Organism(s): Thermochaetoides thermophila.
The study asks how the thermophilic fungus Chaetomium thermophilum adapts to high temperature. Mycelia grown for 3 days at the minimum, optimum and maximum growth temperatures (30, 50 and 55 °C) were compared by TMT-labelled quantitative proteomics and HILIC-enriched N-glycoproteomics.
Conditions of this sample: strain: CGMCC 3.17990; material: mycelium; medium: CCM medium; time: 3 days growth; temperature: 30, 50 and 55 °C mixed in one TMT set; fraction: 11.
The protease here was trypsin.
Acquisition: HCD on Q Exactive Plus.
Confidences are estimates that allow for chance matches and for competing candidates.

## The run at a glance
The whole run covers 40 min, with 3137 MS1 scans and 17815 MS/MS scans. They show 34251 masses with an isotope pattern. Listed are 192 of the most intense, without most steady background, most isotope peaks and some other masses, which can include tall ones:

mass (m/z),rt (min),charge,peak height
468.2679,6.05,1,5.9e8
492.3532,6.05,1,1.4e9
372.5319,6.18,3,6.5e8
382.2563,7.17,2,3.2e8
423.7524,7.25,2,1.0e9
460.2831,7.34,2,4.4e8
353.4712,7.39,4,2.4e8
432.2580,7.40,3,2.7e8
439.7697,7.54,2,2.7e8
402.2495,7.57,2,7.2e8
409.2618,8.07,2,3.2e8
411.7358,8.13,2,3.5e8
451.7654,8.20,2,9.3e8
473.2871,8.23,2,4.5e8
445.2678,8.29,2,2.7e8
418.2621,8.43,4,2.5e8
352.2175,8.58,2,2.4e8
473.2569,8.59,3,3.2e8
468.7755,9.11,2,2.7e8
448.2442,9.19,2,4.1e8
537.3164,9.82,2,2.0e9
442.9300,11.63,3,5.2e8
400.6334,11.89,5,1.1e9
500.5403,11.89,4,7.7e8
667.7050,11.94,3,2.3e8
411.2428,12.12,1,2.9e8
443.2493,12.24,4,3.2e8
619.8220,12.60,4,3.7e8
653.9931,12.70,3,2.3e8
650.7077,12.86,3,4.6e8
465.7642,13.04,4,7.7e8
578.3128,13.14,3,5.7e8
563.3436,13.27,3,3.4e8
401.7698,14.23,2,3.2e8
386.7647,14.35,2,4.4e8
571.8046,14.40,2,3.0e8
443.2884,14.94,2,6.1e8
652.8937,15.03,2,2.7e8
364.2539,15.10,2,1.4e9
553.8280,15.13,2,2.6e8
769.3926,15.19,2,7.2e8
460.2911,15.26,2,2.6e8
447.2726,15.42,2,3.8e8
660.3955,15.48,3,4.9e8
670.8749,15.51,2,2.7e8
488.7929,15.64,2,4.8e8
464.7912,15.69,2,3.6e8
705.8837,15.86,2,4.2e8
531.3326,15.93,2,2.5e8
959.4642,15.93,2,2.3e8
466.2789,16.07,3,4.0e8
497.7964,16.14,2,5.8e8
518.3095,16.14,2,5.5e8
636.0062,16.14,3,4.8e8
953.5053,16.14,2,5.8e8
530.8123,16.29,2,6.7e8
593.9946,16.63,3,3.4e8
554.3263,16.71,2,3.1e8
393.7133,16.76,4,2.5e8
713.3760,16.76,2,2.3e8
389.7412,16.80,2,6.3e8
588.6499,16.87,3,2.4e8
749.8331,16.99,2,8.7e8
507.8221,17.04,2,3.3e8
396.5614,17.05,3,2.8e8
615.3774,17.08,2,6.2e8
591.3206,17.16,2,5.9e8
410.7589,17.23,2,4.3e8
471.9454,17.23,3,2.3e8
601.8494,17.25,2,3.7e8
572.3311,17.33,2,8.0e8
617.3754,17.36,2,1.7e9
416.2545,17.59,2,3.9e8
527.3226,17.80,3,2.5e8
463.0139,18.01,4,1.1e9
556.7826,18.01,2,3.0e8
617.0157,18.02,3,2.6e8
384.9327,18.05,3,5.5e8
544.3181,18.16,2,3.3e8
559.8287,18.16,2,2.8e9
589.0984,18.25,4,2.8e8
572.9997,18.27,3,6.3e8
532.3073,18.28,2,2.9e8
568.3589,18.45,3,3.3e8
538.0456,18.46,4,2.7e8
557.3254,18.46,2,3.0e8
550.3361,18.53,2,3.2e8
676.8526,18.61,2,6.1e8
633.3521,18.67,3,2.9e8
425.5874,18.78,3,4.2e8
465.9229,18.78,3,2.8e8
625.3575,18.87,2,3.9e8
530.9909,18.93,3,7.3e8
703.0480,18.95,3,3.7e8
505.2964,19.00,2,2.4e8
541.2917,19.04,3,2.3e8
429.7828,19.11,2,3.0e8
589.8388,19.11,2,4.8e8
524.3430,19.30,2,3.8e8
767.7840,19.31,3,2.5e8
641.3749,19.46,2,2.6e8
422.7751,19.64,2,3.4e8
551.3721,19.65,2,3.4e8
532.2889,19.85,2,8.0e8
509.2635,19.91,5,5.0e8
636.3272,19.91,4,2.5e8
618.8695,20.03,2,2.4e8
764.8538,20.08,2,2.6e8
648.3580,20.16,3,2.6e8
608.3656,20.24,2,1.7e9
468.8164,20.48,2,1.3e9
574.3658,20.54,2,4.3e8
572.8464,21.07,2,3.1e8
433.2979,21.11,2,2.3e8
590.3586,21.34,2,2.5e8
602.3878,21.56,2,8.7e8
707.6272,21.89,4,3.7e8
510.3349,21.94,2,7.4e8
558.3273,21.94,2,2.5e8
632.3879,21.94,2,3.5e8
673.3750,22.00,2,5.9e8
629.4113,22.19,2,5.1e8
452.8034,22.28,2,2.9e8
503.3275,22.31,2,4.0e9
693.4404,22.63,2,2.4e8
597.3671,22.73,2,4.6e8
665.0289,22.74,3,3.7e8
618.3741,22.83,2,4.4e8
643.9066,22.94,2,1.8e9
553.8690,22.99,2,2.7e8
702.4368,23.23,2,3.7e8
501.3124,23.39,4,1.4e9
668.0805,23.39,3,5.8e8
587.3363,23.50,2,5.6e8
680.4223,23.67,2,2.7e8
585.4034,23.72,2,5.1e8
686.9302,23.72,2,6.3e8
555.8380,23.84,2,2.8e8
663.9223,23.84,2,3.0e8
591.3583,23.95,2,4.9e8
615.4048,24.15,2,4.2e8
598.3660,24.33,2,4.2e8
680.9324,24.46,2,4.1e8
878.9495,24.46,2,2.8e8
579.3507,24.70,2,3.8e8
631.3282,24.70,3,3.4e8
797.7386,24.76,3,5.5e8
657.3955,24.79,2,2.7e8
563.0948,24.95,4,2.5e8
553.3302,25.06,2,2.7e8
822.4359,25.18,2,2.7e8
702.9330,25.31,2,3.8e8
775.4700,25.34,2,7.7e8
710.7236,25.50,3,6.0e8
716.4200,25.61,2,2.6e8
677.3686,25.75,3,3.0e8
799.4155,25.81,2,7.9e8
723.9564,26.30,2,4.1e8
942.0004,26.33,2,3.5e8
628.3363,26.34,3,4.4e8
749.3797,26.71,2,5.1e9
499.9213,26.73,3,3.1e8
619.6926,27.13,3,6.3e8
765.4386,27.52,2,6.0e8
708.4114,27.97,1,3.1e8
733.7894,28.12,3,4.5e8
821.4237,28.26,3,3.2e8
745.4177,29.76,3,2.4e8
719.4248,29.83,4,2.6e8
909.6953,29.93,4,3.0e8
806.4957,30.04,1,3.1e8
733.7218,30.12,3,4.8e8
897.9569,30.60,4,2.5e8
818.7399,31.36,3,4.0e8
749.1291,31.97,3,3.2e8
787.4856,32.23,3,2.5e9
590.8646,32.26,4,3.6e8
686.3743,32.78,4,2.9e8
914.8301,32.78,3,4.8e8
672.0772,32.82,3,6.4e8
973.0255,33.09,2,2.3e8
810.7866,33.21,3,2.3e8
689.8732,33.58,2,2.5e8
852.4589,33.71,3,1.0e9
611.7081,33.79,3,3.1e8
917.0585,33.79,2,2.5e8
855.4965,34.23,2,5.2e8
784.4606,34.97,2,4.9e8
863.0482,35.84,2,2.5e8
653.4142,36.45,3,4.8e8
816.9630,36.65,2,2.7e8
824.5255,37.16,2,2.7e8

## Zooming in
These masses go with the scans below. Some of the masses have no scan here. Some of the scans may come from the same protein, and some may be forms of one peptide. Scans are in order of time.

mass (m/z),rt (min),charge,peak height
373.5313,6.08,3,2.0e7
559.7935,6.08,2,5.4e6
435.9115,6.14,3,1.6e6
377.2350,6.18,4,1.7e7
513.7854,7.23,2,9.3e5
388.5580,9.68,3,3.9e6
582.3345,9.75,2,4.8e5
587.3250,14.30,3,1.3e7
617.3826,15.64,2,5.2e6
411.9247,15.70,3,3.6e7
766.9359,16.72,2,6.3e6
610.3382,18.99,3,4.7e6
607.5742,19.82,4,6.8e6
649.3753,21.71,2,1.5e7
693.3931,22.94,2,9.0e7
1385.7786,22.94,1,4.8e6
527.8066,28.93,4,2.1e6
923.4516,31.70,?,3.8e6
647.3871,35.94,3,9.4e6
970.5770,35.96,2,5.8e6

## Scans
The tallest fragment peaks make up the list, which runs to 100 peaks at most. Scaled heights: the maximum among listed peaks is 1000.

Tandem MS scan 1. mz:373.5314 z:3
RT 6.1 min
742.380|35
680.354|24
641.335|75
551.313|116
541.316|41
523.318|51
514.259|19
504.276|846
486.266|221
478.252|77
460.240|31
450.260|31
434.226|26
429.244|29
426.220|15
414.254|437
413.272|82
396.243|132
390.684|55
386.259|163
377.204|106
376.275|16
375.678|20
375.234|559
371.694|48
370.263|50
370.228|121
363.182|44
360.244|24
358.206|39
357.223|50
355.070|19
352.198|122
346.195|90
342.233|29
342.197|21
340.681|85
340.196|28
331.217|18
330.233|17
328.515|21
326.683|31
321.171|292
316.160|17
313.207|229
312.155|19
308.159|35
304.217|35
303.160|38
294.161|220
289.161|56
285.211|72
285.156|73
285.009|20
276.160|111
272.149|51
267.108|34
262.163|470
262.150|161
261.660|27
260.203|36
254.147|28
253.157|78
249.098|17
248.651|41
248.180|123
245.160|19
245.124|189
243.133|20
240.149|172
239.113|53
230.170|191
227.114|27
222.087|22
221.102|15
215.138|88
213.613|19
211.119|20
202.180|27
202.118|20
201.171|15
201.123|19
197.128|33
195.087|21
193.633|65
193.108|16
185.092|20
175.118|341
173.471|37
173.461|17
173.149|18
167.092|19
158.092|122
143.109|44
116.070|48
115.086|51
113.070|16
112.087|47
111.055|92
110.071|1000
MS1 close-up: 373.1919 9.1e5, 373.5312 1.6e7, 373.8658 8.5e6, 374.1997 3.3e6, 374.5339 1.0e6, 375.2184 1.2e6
Peptide candidates:
1. (tmt)-M(ox)THELSR (confidence 99%)
Protein: arginine--tRNA ligase (CTHT_0039930, G0S8Q1, Chaetomium thermophilum)
Assigned peaks: 110.071 (Imm-H), 112.087 (Imm-R-17), 158.092 (y1-17), 175.118 (y1), 201.123 (internal LS), 211.119 (internal TH-28), 215.138 (internal EL-28), 221.102 (internal TH-18), 230.170 (tag ion), 239.113 (internal TH), 243.133 (internal EL), 245.124 (y2-17), 249.098 (internal HE-18), 262.150 (y2), 267.108 (internal HE), 308.159 (b3(2+)), 321.171 (y5(2+)), 352.198 (p-64(3+)), 357.223 (y3-18), 358.206 (y3-17), 363.182 (y6-17(2+)), 371.694 (y6(2+)), 375.234 (y3), 377.204 (b1), 414.254 (b2-64), 450.260 (a2), 460.240 (b2-18), 478.252 (b2), 486.266 (y4-18), 504.276 (y4), 551.313 (b3-64), 641.335 (y5), 680.354 (b4-64), 742.380 (y6)

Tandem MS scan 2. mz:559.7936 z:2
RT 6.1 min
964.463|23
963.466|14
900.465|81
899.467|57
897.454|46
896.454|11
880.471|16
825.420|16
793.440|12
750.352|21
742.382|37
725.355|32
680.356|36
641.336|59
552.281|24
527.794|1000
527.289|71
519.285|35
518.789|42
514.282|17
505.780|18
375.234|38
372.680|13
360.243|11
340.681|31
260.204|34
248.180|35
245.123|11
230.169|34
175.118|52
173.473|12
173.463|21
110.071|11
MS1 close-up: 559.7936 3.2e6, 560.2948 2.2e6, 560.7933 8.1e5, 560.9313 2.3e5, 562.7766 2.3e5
The same neutral mass as scan 1, at another charge and at about the same time. The peaks in common include that scan's y1, y3, y5 and y6.
Peptide candidates:
1. (tmt)-M(ox)THELSR (confidence 90%)
Protein: arginine--tRNA ligase (CTHT_0039930, G0S8Q1, Chaetomium thermophilum)
Assigned peaks: 110.071 (Imm-H), 175.118 (y1), 230.169 (tag ion), 245.123 (y2-17), 372.680 (b4(2+)), 375.234 (y3), 527.794 (p-64(2+)), 641.336 (y5), 680.356 (b4-64), 725.355 (y6-17), 742.382 (y6), 793.440 (b5-64), 880.471 (b6-64)

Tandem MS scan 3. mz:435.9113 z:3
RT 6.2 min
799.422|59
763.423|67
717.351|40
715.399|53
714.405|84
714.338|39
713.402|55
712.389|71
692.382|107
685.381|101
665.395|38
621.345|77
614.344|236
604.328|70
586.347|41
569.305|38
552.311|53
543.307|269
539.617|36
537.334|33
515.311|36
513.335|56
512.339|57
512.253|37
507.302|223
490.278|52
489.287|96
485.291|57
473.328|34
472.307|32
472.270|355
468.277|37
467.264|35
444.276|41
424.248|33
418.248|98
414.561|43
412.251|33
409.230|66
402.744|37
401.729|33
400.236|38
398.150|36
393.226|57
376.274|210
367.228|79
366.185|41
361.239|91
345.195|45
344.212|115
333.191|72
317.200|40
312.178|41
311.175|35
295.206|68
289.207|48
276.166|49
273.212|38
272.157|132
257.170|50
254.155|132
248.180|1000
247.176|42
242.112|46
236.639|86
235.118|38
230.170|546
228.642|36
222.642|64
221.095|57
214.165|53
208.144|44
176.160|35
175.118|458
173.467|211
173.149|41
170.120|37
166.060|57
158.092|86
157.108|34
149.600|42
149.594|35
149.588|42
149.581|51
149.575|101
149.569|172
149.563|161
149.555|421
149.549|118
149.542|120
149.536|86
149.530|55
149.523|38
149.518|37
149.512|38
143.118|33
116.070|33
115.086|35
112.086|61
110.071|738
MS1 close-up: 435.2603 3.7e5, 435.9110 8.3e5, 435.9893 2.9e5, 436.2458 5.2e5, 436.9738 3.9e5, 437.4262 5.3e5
Peptide candidates: unknown

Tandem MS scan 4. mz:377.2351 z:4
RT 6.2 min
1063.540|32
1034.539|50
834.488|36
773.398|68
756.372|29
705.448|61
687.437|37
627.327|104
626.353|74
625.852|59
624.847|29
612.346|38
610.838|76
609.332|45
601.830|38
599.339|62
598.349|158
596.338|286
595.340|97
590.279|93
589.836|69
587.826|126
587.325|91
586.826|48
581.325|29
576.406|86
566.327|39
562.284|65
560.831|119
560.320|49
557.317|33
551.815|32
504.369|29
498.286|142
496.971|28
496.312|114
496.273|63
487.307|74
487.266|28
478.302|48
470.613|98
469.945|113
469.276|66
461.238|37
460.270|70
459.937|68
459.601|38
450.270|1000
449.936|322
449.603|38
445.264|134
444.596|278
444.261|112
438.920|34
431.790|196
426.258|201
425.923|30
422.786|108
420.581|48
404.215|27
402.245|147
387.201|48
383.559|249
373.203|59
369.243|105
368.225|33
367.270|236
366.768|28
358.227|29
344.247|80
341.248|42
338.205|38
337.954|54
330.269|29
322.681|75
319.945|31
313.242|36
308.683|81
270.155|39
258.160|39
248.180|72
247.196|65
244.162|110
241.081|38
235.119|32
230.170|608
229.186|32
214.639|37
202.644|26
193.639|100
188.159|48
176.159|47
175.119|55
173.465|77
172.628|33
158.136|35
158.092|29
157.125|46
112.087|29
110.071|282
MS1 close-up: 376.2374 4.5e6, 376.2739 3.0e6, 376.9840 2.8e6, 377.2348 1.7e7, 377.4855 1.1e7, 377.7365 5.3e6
Peptide candidates: unassigned

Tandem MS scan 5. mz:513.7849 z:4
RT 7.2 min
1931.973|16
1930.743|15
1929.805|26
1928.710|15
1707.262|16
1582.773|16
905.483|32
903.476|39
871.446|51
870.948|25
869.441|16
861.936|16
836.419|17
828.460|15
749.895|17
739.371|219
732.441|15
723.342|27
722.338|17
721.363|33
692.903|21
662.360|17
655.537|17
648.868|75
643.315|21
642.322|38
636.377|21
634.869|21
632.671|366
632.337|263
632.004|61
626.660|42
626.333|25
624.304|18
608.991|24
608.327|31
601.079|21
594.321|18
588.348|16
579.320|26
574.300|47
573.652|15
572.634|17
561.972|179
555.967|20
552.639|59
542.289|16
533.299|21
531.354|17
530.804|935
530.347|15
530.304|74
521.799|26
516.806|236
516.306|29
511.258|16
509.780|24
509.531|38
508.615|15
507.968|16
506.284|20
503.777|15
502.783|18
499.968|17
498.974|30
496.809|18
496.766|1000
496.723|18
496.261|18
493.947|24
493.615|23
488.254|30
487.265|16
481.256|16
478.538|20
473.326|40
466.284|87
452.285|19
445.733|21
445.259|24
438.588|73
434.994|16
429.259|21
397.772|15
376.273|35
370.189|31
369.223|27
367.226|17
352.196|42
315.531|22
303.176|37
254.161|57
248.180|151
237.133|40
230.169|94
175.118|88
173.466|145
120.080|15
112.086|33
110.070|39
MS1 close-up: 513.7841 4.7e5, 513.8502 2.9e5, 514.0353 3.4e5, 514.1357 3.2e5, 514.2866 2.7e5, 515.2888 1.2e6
Peptide candidates:
1. (tmt)-SQEK(tmt)EPRPEGSPPR (confidence 95%)
Protein: SPIN90/Ldb17 leucine-rich domain-containing protein (CTHT_0048360, G0SAZ7, Chaetomium thermophilum)
Assigned peaks: 112.086 (Imm-R-17), 175.118 (y1), 230.169 (tag ion), 254.161 (y2-18), 352.196 (y3-17), 369.223 (y3), 370.189 (y7(2+)), 438.588 (b7(3+)), 445.259 (b2), 466.284 (b4(2+)), 488.254 (y9-17(2+)), 493.615 (y11(3+)), 493.947 (y11(3+) M+1), 496.766 (y9(2+)), 509.531 (p-17(4+)), 509.780 (p-17(4+) M+1), 521.799 (b5-18(2+)), 530.804 (b5(2+)), 561.972 (b11(3+)), 574.300 (b3), 594.321 (b12(3+)), 624.304 (y6-18), 642.322 (y6), 648.868 (b7-17(2+)), 721.363 (y7-18), 722.338 (y7-17), 739.371 (y7)

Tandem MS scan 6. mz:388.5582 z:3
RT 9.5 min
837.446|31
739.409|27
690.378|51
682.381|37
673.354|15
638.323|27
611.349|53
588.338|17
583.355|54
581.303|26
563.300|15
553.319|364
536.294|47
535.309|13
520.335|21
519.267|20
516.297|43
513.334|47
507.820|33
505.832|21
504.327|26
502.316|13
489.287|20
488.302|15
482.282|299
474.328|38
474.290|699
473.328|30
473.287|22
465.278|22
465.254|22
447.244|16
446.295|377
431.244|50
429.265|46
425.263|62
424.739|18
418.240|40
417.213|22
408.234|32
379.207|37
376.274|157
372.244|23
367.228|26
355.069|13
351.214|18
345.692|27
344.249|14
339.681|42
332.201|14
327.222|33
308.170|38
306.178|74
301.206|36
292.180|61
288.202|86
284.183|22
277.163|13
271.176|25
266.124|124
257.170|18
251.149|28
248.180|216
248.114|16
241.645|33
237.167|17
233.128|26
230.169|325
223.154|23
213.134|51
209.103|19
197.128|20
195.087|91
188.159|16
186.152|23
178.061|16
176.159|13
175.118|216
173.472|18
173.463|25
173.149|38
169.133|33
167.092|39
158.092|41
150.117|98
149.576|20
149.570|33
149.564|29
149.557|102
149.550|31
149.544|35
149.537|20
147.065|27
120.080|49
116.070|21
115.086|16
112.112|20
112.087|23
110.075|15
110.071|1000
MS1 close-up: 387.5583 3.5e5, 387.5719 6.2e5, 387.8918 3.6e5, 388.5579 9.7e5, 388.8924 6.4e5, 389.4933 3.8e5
Peptide candidates:
1. (tmt)-PFHAGHLR (confidence 99%)
Protein: arginine--tRNA ligase (CTHT_0039930, G0S8Q1, Chaetomium thermophilum)
Assigned peaks: 110.071 (Imm-H), 112.087 (Imm-R-17), 120.080 (Imm-F), 158.092 (y1-17), 167.092 (internal GH-28), 175.118 (y1), 195.087 (internal GH), 209.103 (internal HA), 213.134 (y3(2+)), 223.154 (internal HL-28), 230.169 (tag ion), 241.645 (y4(2+)), 251.149 (internal HL), 266.124 (internal HAG), 271.176 (y2-17), 277.163 (y5(2+)), 288.202 (y2), 306.178 (b3(2+)), 308.170 (internal GHL), 327.222 (b1), 345.692 (y6(2+)), 379.207 (internal AGHL), 408.234 (y3-17), 425.263 (y3), 446.295 (a2), 465.254 (y4-17), 474.290 (b2), 482.282 (y4), 536.294 (y5-17), 553.319 (y5), 583.355 (a3), 611.349 (b3), 673.354 (y6-17), 682.381 (b4), 690.378 (y6), 739.409 (b5), 837.446 (y7)

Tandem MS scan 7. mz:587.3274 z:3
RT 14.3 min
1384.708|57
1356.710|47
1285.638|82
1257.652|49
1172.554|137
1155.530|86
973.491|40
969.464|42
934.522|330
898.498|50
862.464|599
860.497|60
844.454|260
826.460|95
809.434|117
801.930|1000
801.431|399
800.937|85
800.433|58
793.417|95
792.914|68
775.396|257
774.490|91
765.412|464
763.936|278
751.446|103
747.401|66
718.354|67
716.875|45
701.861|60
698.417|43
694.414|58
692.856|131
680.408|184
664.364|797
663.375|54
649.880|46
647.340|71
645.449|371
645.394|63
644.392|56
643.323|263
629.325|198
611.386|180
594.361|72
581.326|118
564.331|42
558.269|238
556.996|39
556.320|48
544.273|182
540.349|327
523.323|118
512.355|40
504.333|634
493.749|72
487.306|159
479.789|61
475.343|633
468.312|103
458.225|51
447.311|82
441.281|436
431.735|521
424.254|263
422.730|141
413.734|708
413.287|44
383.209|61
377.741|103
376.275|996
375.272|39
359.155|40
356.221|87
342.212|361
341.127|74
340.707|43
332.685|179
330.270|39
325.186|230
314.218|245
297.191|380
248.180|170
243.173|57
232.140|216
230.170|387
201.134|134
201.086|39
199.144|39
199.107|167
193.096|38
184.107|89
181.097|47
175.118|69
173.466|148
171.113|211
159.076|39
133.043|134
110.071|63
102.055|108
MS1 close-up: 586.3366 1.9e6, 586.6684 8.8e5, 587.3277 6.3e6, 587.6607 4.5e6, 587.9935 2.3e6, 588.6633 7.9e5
Peptide candidates:
1. (tmt)-VRPEDC(cam)EGIVK(tmt) (confidence 99%)
Protein: Putative very-long-chain protein (CTHT_0040520, G0SA02, Chaetomium thermophilum)
Assigned peaks: 102.055 (Imm-E), 133.043 (Imm-C(cam)), 230.170 (tag ion), 243.173 (b2(2+)), 356.221 (b4(2+)), 376.275 (y1), 413.734 (b5(2+)), 468.312 (b2-17), 475.343 (y2), 493.749 (b6(2+)), 558.269 (b7(2+)), 581.326 (p-18(3+)), 629.325 (y9-18(2+)), 643.323 (b9(2+)), 645.449 (y4), 692.856 (b10(2+)), 694.414 (b4-17), 774.490 (y5), 809.434 (b5-17), 826.460 (b5), 934.522 (y6), 969.464 (b6-17), 1155.530 (b8-17), 1172.554 (b8), 1285.638 (b9), 1356.710 (a10), 1384.708 (b10)

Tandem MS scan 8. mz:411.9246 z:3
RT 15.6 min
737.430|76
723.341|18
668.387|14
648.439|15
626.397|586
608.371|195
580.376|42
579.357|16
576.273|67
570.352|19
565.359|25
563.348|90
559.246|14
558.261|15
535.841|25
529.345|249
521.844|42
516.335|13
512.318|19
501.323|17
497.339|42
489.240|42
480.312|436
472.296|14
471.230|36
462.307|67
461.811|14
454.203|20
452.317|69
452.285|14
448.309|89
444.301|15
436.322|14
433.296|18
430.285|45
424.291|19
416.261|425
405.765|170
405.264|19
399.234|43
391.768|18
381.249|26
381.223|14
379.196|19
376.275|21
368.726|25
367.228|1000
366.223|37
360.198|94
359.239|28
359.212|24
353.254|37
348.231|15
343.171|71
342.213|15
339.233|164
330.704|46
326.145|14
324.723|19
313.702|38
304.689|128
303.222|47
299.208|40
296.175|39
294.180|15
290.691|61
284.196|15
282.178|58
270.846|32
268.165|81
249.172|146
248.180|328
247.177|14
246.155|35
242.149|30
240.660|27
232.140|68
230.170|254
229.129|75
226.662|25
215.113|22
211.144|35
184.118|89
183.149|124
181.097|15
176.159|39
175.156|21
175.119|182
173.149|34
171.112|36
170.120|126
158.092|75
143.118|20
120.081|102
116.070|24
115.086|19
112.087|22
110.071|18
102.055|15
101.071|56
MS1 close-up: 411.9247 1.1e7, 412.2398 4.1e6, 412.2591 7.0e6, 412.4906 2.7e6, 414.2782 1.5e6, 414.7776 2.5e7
Peptide candidates:
1. (tmt)-HLQPLGLAR (confidence 99%)
Protein: Putative very-long-chain protein (CTHT_0040520, G0SA02, Chaetomium thermophilum)
Assigned peaks: 101.071 (Imm-Q), 110.071 (Imm-H), 112.087 (Imm-R-17), 143.118 (internal LG-28), 158.092 (y1-17), 171.112 (internal LG), 175.119 (y1), 183.149 (internal PL-28), 184.118 (b1(2+)), 211.144 (internal PL), 229.129 (y2-17), 230.170 (tag ion), 240.660 (b2(2+)), 242.149 (internal LQ), 246.155 (y2), 268.165 (internal PLG), 284.196 (internal LGL), 296.175 (b3-17(2+)), 304.689 (b3(2+)), 313.702 (y6(2+)), 339.233 (a1), 342.213 (y3-17), 359.239 (y3), 367.228 (b1), 381.249 (internal PLGL), 399.234 (y4-17), 416.261 (y4), 452.285 (internal LQPL), 452.317 (a2), 480.312 (b2), 512.318 (y5-17), 529.345 (y5), 580.376 (a3), 608.371 (b3), 626.397 (y6), 737.430 (y7-17)

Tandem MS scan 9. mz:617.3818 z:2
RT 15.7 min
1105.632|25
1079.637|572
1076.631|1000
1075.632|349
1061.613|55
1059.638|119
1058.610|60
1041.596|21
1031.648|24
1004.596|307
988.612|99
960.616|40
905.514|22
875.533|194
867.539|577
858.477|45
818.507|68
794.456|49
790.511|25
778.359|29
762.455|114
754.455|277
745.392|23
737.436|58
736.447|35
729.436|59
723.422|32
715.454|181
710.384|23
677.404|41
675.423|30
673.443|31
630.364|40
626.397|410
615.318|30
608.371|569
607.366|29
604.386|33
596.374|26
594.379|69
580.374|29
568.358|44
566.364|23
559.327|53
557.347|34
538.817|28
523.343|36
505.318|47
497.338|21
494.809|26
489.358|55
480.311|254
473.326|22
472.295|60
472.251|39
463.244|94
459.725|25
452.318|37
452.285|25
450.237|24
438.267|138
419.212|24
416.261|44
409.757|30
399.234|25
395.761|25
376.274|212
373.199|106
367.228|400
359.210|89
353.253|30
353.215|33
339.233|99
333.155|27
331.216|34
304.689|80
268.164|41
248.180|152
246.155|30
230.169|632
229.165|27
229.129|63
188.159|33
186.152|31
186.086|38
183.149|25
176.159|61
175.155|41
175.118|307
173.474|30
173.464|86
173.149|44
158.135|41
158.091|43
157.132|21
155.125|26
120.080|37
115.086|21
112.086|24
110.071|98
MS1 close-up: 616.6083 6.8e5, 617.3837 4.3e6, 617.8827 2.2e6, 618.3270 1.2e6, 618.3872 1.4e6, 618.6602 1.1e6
The same neutral mass as scan 8, at another charge and at about the same time. Recurring here: that scan's b1, b2, b3, y1, y2, y4 and y6.
Peptide candidates:
1. (tmt)-HLQPLGLAR (confidence 99%)
Protein: Putative very-long-chain protein (CTHT_0040520, G0SA02, Chaetomium thermophilum)
Assigned peaks: 110.071 (Imm-H), 112.086 (Imm-R-17), 158.091 (y1-17), 175.118 (y1), 229.129 (y2-17), 230.169 (tag ion), 246.155 (y2), 268.164 (internal PLG), 339.233 (a1), 353.215 (b4(2+)), 367.228 (b1), 399.234 (y4-17), 409.757 (b5(2+)), 416.261 (y4), 438.267 (b6(2+)), 452.285 (internal LQPL), 452.318 (a2), 480.311 (b2), 494.809 (b7(2+)), 580.374 (a3), 608.371 (b3), 626.397 (y6), 754.455 (y7), 790.511 (a5), 818.507 (b5), 867.539 (y8), 875.533 (b6), 960.616 (a7), 988.612 (b7), 1031.648 (a8), 1059.638 (b8)
Likely also present: (tmt)-EISAVEK(tmt) (2+), giving 376.274 (y1), 472.295 (b2), 505.318 (y2), 559.327 (b3), 604.386 (y3), 630.364 (b4), 675.423 (y4), 729.436 (b5), 762.455 (y5), 858.477 (b6)

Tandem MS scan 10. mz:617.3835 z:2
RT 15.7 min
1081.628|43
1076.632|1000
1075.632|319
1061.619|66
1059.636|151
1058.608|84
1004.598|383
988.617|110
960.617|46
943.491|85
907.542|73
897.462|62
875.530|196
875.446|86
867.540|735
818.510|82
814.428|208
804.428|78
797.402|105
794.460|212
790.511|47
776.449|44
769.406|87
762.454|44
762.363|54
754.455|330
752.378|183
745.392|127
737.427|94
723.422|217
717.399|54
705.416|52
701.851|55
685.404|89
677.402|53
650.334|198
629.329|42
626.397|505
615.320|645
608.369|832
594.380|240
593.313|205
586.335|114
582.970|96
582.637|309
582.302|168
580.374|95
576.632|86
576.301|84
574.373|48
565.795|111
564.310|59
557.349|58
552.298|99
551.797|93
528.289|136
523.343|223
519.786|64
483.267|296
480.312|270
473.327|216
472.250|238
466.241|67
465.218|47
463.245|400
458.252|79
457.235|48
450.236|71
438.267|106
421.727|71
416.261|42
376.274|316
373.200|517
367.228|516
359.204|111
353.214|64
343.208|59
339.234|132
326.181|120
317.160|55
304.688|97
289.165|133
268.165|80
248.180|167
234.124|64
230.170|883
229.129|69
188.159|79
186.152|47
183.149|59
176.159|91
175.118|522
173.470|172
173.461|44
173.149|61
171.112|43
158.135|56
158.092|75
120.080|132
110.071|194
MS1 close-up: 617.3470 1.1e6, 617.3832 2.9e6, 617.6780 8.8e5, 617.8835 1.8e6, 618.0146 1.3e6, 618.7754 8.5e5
Same neutral mass as scan 8, at another charge and at about the same time. Shared peaks include that scan's b1, b2, b3, y1, y4 and y6.
Peptide candidates:
1. (tmt)-HLQPLGLAR (confidence 99%)
Protein: Putative very-long-chain protein (CTHT_0040520, G0SA02, Chaetomium thermophilum)
Assigned peaks: 110.071 (Imm-H), 158.092 (y1-17), 175.118 (y1), 229.129 (y2-17), 230.170 (tag ion), 268.165 (internal PLG), 339.234 (a1), 353.214 (b4(2+)), 367.228 (b1), 416.261 (y4), 438.267 (b6(2+)), 480.312 (b2), 580.374 (a3), 608.369 (b3), 626.397 (y6), 705.416 (b4), 737.427 (y7-17), 754.455 (y7), 790.511 (a5), 818.510 (b5), 867.540 (y8), 875.530 (b6), 960.617 (a7), 988.617 (b7)

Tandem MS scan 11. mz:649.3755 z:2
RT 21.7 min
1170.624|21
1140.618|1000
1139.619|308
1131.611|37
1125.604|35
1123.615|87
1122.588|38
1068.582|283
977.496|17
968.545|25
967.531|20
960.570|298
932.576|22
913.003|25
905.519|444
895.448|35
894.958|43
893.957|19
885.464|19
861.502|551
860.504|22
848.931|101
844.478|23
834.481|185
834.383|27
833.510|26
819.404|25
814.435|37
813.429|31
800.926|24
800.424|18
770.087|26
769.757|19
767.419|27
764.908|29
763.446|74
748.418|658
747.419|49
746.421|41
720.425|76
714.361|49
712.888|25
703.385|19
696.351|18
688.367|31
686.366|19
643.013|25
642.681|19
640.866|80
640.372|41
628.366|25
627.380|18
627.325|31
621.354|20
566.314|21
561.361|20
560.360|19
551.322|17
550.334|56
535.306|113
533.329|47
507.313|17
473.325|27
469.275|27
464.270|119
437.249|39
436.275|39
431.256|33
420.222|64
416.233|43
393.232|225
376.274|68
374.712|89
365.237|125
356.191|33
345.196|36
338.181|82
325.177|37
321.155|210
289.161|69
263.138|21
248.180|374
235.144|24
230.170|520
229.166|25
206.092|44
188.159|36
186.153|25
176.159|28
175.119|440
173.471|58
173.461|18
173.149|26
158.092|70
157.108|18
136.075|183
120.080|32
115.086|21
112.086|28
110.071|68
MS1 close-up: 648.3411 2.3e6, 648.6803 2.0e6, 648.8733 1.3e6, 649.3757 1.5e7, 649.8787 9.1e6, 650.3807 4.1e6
Peptide candidates:
1. (tmt)-YAANVLVYR (confidence 99%)
Protein: Putative very-long-chain protein (CTHT_0040520, G0SA02, Chaetomium thermophilum)
Assigned peaks: 112.086 (Imm-R-17), 136.075 (Imm-Y), 157.108 (y1-18), 158.092 (y1-17), 175.119 (y1), 230.170 (tag ion), 235.144 (internal VY-28), 263.138 (internal VY), 321.155 (y2-17), 338.181 (y2), 356.191 (internal AANV), 365.237 (a1), 393.232 (b1), 420.222 (y3-17), 436.275 (a2), 437.249 (y3), 464.270 (b2), 507.313 (a3), 535.306 (b3), 550.334 (y4), 640.372 (p-18(2+)), 640.866 (p-17(2+)), 720.425 (a5), 746.421 (y6-17), 748.418 (b5), 763.446 (y6), 833.510 (a6), 834.481 (y7), 844.478 (b6-17), 861.502 (b6), 905.519 (y8), 932.576 (a7), 960.570 (b7)

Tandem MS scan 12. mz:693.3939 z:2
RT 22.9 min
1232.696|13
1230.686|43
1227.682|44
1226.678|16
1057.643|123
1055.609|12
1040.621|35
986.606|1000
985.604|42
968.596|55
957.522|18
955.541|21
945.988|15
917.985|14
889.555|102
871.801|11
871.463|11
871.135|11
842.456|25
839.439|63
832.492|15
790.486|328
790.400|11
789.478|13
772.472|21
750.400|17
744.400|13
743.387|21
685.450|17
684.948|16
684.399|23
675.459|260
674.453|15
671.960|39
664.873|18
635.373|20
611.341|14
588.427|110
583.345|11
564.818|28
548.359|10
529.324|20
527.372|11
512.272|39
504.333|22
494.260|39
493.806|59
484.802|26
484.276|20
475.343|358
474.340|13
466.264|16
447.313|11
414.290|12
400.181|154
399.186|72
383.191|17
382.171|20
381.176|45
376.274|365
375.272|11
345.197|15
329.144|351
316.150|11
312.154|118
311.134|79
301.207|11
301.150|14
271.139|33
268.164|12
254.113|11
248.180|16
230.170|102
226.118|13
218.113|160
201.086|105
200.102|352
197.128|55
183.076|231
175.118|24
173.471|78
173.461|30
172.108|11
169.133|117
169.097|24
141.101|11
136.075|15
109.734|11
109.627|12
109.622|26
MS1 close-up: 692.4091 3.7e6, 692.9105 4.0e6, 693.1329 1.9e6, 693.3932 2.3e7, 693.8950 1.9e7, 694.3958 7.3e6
Peptide candidates:
1. (ac)-SAQAPVDSLVK(tmt) (confidence 99%)
Protein: arginine--tRNA ligase (CTHT_0039930, G0S8Q1, Chaetomium thermophilum)
Assigned peaks: 141.101 (internal AP-28), 169.097 (internal AP), 169.133 (internal PV-28), 172.108 (internal AQ-28), 183.076 (b2-18), 197.128 (internal PV), 200.102 (internal AQ), 201.086 (b2), 230.170 (tag ion), 268.164 (internal APV), 271.139 (internal AQA), 301.150 (a3), 311.134 (b3-18), 312.154 (internal PVD), 316.150 (internal DSL), 329.144 (b3), 376.274 (y1), 382.171 (b4-18), 383.191 (internal APVD), 399.186 (internal PVDS), 400.181 (b4), 475.343 (y2), 484.802 (y7-18(2+)), 493.806 (y7(2+)), 512.272 (internal PVDSL), 529.324 (y8(2+)), 588.427 (y3), 611.341 (internal PVDSLV), 675.459 (y4), 772.472 (y5-18), 790.486 (y5), 889.555 (y6), 968.596 (y7-18), 986.606 (y7), 1040.621 (y8-17), 1057.643 (y8)

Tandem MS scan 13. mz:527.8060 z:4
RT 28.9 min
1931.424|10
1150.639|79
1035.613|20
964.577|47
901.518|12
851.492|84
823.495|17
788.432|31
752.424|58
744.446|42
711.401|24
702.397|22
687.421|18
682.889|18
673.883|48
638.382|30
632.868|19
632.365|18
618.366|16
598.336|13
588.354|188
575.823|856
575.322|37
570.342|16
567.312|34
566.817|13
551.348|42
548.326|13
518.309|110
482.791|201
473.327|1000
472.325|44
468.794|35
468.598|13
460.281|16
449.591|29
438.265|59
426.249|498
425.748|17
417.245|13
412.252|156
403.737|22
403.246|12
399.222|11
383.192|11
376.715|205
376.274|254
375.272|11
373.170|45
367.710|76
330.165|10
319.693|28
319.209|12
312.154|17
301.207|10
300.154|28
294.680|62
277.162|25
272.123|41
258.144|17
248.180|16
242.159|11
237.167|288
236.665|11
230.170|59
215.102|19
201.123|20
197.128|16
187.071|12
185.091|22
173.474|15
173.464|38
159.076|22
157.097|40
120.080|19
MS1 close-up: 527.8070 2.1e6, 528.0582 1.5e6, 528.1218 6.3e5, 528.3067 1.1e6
Peptide candidates:
1. (tmt)-AHLSNVLADITGVDPK(tmt) (confidence 99%)
Protein: arginine--tRNA ligase (CTHT_0039930, G0S8Q1, Chaetomium thermophilum)
Assigned peaks: 157.097 (internal GV), 159.076 (internal TG), 187.071 (internal AD), 201.123 (internal LS), 215.102 (internal VD), 230.170 (tag ion), 237.167 (y2(2+)), 258.144 (internal TGV), 272.123 (internal GVD), 294.680 (y3(2+)), 300.154 (internal LAD), 301.207 (b1), 312.154 (internal VDP), 319.693 (b4(2+)), 330.165 (internal DIT), 367.710 (b5-18(2+)), 373.170 (internal TGVD), 376.274 (y1), 376.715 (b5(2+)), 399.222 (internal VLAD), 417.245 (b6-18(2+)), 426.249 (b6(2+)), 438.265 (b2), 473.327 (y2), 482.791 (b7(2+)), 518.309 (b8(2+)), 551.348 (b3), 566.817 (b9-18(2+)), 567.312 (b9-17(2+)), 570.342 (y3-18), 575.823 (b9(2+)), 588.354 (y3), 632.365 (b10(2+)), 632.868 (b10(2+) M+1), 638.382 (b4), 673.883 (b11-18(2+)), 682.889 (b11(2+)), 687.421 (y4), 702.397 (b12-18(2+)), 711.401 (b12(2+)), 744.446 (y5), 752.424 (b5), 823.495 (a6), 851.492 (b6), 964.577 (b7), 1035.613 (b8), 1150.639 (b9)

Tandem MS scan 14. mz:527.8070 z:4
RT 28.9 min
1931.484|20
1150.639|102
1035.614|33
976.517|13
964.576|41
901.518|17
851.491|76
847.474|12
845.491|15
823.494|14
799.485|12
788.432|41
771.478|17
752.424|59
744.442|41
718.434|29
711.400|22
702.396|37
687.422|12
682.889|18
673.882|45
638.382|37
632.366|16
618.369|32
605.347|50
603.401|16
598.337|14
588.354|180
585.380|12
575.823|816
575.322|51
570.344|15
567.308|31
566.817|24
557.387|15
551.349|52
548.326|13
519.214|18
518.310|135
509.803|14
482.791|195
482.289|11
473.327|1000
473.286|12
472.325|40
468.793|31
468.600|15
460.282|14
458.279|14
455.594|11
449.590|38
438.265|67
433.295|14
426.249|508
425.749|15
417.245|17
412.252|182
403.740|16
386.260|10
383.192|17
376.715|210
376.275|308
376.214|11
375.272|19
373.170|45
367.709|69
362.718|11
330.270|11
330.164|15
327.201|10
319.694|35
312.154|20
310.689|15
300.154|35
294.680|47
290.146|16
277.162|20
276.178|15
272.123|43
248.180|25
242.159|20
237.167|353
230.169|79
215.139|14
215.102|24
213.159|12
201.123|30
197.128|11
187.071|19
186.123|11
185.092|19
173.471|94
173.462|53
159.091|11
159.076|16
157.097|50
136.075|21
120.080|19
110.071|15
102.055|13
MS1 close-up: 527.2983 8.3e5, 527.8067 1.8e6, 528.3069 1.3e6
The same precursor as scan 13 and at about the same time. Shared peaks include that scan's b12(2+), y1, y2, y2(2+), y3, y3(2+), y4 and y5.
Peptide candidates:
1. (tmt)-AHLSNVLADITGVDPK(tmt) (confidence 99%)
Protein: arginine--tRNA ligase (CTHT_0039930, G0S8Q1, Chaetomium thermophilum)
Assigned peaks: 110.071 (Imm-H), 157.097 (internal GV), 159.076 (internal TG), 187.071 (internal AD), 197.128 (internal IT-18), 201.123 (internal LS), 213.159 (internal VL), 215.102 (internal VD), 215.139 (internal IT), 230.169 (tag ion), 237.167 (y2(2+)), 272.123 (internal GVD), 276.178 (b3(2+)), 294.680 (y3(2+)), 300.154 (internal LAD), 310.689 (b4-18(2+)), 312.154 (internal VDP), 319.694 (b4(2+)), 327.201 (internal NVL), 330.164 (internal DIT), 367.709 (b5-18(2+)), 373.170 (internal TGVD), 376.275 (y1), 376.715 (b5(2+)), 417.245 (b6-18(2+)), 426.249 (b6(2+)), 438.265 (b2), 473.327 (y2), 482.791 (b7(2+)), 518.310 (b8(2+)), 551.349 (b3), 566.817 (b9-18(2+)), 567.308 (b9-17(2+)), 570.344 (y3-18), 575.823 (b9(2+)), 588.354 (y3), 632.366 (b10(2+)), 638.382 (b4), 673.882 (b11-18(2+)), 682.889 (b11(2+)), 687.422 (y4), 702.396 (b12-18(2+)), 711.400 (b12(2+)), 744.442 (y5), 752.424 (b5), 823.494 (a6), 845.491 (y6), 851.491 (b6), 964.576 (b7), 1035.614 (b8), 1150.639 (b9)

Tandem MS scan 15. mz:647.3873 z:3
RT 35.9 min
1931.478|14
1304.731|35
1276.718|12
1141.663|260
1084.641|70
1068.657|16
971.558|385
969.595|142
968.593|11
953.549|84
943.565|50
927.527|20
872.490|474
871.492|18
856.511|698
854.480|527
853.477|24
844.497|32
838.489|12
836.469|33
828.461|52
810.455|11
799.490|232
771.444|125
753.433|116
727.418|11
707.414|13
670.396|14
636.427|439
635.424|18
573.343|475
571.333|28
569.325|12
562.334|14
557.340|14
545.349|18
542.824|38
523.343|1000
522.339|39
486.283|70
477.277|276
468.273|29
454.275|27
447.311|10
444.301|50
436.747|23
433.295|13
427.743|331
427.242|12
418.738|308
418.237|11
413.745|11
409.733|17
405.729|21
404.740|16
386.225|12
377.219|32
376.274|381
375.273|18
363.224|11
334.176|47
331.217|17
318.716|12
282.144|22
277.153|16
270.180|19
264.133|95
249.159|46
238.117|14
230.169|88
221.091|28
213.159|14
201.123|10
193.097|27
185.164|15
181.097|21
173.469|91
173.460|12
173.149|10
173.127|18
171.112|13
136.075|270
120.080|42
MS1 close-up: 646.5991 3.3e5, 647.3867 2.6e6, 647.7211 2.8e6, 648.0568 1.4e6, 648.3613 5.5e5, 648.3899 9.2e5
Peptide candidates:
1. (tmt)-TLEPTTVLGYLFK(tmt) (confidence 99%)
Protein: arginine--tRNA ligase (CTHT_0039930, G0S8Q1, Chaetomium thermophilum)
Assigned peaks: 120.080 (Imm-F), 136.075 (Imm-Y), 171.112 (internal LG), 173.127 (internal TV-28), 185.164 (internal VL-28), 193.097 (internal GY-28), 201.123 (internal TV), 213.159 (internal VL), 221.091 (internal GY), 230.169 (tag ion), 249.159 (internal YL-28), 270.180 (internal VLG), 277.153 (internal YL), 318.716 (y3(2+)), 331.217 (b1), 334.176 (internal LGY), 376.274 (y1), 444.301 (b2), 523.343 (y2), 545.349 (a3), 569.325 (internal PTTVLG), 573.343 (b3), 636.427 (y3), 670.396 (b4), 753.433 (b5-18), 771.444 (b5), 799.490 (y4), 844.497 (a6), 854.480 (b6-18), 856.511 (y5), 872.490 (b6), 943.565 (a7), 953.549 (b7-18), 969.595 (y6), 971.558 (b7), 1068.657 (y7), 1084.641 (b8), 1141.663 (b9), 1304.731 (b10)

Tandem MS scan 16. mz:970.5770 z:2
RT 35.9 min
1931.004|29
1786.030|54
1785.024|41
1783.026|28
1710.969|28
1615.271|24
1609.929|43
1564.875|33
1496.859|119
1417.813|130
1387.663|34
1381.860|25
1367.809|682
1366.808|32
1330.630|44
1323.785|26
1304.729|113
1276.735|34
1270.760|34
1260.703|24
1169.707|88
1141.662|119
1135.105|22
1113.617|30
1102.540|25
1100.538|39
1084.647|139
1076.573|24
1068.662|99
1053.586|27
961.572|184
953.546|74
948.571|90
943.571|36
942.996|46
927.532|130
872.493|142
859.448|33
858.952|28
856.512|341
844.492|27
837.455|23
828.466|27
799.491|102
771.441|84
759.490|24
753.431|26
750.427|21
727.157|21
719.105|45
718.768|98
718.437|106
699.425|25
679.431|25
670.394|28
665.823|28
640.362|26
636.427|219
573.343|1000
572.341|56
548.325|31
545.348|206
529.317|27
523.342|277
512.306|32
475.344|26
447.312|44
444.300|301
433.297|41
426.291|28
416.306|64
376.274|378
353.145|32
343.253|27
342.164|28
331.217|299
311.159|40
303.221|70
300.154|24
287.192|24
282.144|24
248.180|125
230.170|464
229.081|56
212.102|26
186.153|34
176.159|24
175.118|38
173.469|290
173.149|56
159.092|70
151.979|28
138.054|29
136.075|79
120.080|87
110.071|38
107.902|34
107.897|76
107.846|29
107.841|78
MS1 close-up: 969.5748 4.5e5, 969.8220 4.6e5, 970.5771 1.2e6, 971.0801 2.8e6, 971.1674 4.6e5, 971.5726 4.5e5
The same neutral mass as scan 15, at another charge and at about the same time. Recurring here: scan 15's b9, b10, y1, y2, y3, y4, y5 and y7.
Peptide candidates:
1. (tmt)-TLEPTTVLGYLFK(tmt) (confidence 99%)
Protein: arginine--tRNA ligase (CTHT_0039930, G0S8Q1, Chaetomium thermophilum)
Assigned peaks: 120.080 (Imm-F), 136.075 (Imm-Y), 230.170 (tag ion), 282.144 (internal PTT-18), 300.154 (internal PTT), 303.221 (a1), 331.217 (b1), 376.274 (y1), 416.306 (a2), 426.291 (b2-18), 444.300 (b2), 512.306 (internal PTTVL), 523.342 (y2), 545.348 (a3), 573.343 (b3), 636.427 (y3), 670.394 (b4), 753.431 (b5-18), 771.441 (b5), 799.491 (y4), 844.492 (a6), 856.512 (y5), 872.493 (b6), 953.546 (b7-18), 961.572 (p-18(2+)), 1068.662 (y7), 1084.647 (b8), 1141.662 (b9), 1169.707 (y8), 1270.760 (y9), 1276.735 (a10), 1304.729 (b10), 1367.809 (y10), 1417.813 (b11), 1496.859 (y11), 1564.875 (b12), 1609.929 (y12)

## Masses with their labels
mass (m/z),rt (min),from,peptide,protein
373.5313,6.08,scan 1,(tmt)-M(ox)THELSR,arginine--tRNA ligase (G0S8Q1)
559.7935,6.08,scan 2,(tmt)-M(ox)THELSR,arginine--tRNA ligase (G0S8Q1)
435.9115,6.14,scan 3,unknown,-
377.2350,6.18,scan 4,unknown,-
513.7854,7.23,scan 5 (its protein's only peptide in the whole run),(tmt)-SQEK(tmt)EPRPEGSPPR,SPIN90/Ldb17 leucine-rich domain-containing protein (G0SAZ7) (rests on one peptide)
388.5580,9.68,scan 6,(tmt)-PFHAGHLR,arginine--tRNA ligase (G0S8Q1)
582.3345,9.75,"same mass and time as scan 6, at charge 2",(tmt)-PFHAGHLR,arginine--tRNA ligase (G0S8Q1)
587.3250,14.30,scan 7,(tmt)-VRPEDC(cam)EGIVK(tmt),Putative very-long-chain protein (G0SA02)
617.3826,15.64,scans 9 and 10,(tmt)-HLQPLGLAR,Putative very-long-chain protein (G0SA02)
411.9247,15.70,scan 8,(tmt)-HLQPLGLAR,Putative very-long-chain protein (G0SA02)
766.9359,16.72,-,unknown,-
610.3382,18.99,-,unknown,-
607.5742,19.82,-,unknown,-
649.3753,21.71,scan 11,(tmt)-YAANVLVYR,Putative very-long-chain protein (G0SA02)
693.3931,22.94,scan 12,(ac)-SAQAPVDSLVK(tmt),arginine--tRNA ligase (G0S8Q1)
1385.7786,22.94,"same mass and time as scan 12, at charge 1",(ac)-SAQAPVDSLVK(tmt),arginine--tRNA ligase (G0S8Q1)
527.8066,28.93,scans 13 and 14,(tmt)-AHLSNVLADITGVDPK(tmt),arginine--tRNA ligase (G0S8Q1)
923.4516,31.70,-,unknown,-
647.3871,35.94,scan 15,(tmt)-TLEPTTVLGYLFK(tmt),arginine--tRNA ligase (G0S8Q1)
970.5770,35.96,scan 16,(tmt)-TLEPTTVLGYLFK(tmt),arginine--tRNA ligase (G0S8Q1)

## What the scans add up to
- Scans 1, 2, 6, 12, 13, 14, 15 and 16: 5 peptides of arginine--tRNA ligase (CTHT_0039930, G0S8Q1, Chaetomium thermophilum). These scans cover residues 2-12, 41-56, 172-179 and 576-595 of its 639 residues.
- Scans 7, 8, 9, 10 and 11: 3 peptides of Putative very-long-chain protein (CTHT_0040520, G0SA02, Chaetomium thermophilum). These scans cover residues 764-772, 795-803 and 855-865 of its 893 residues.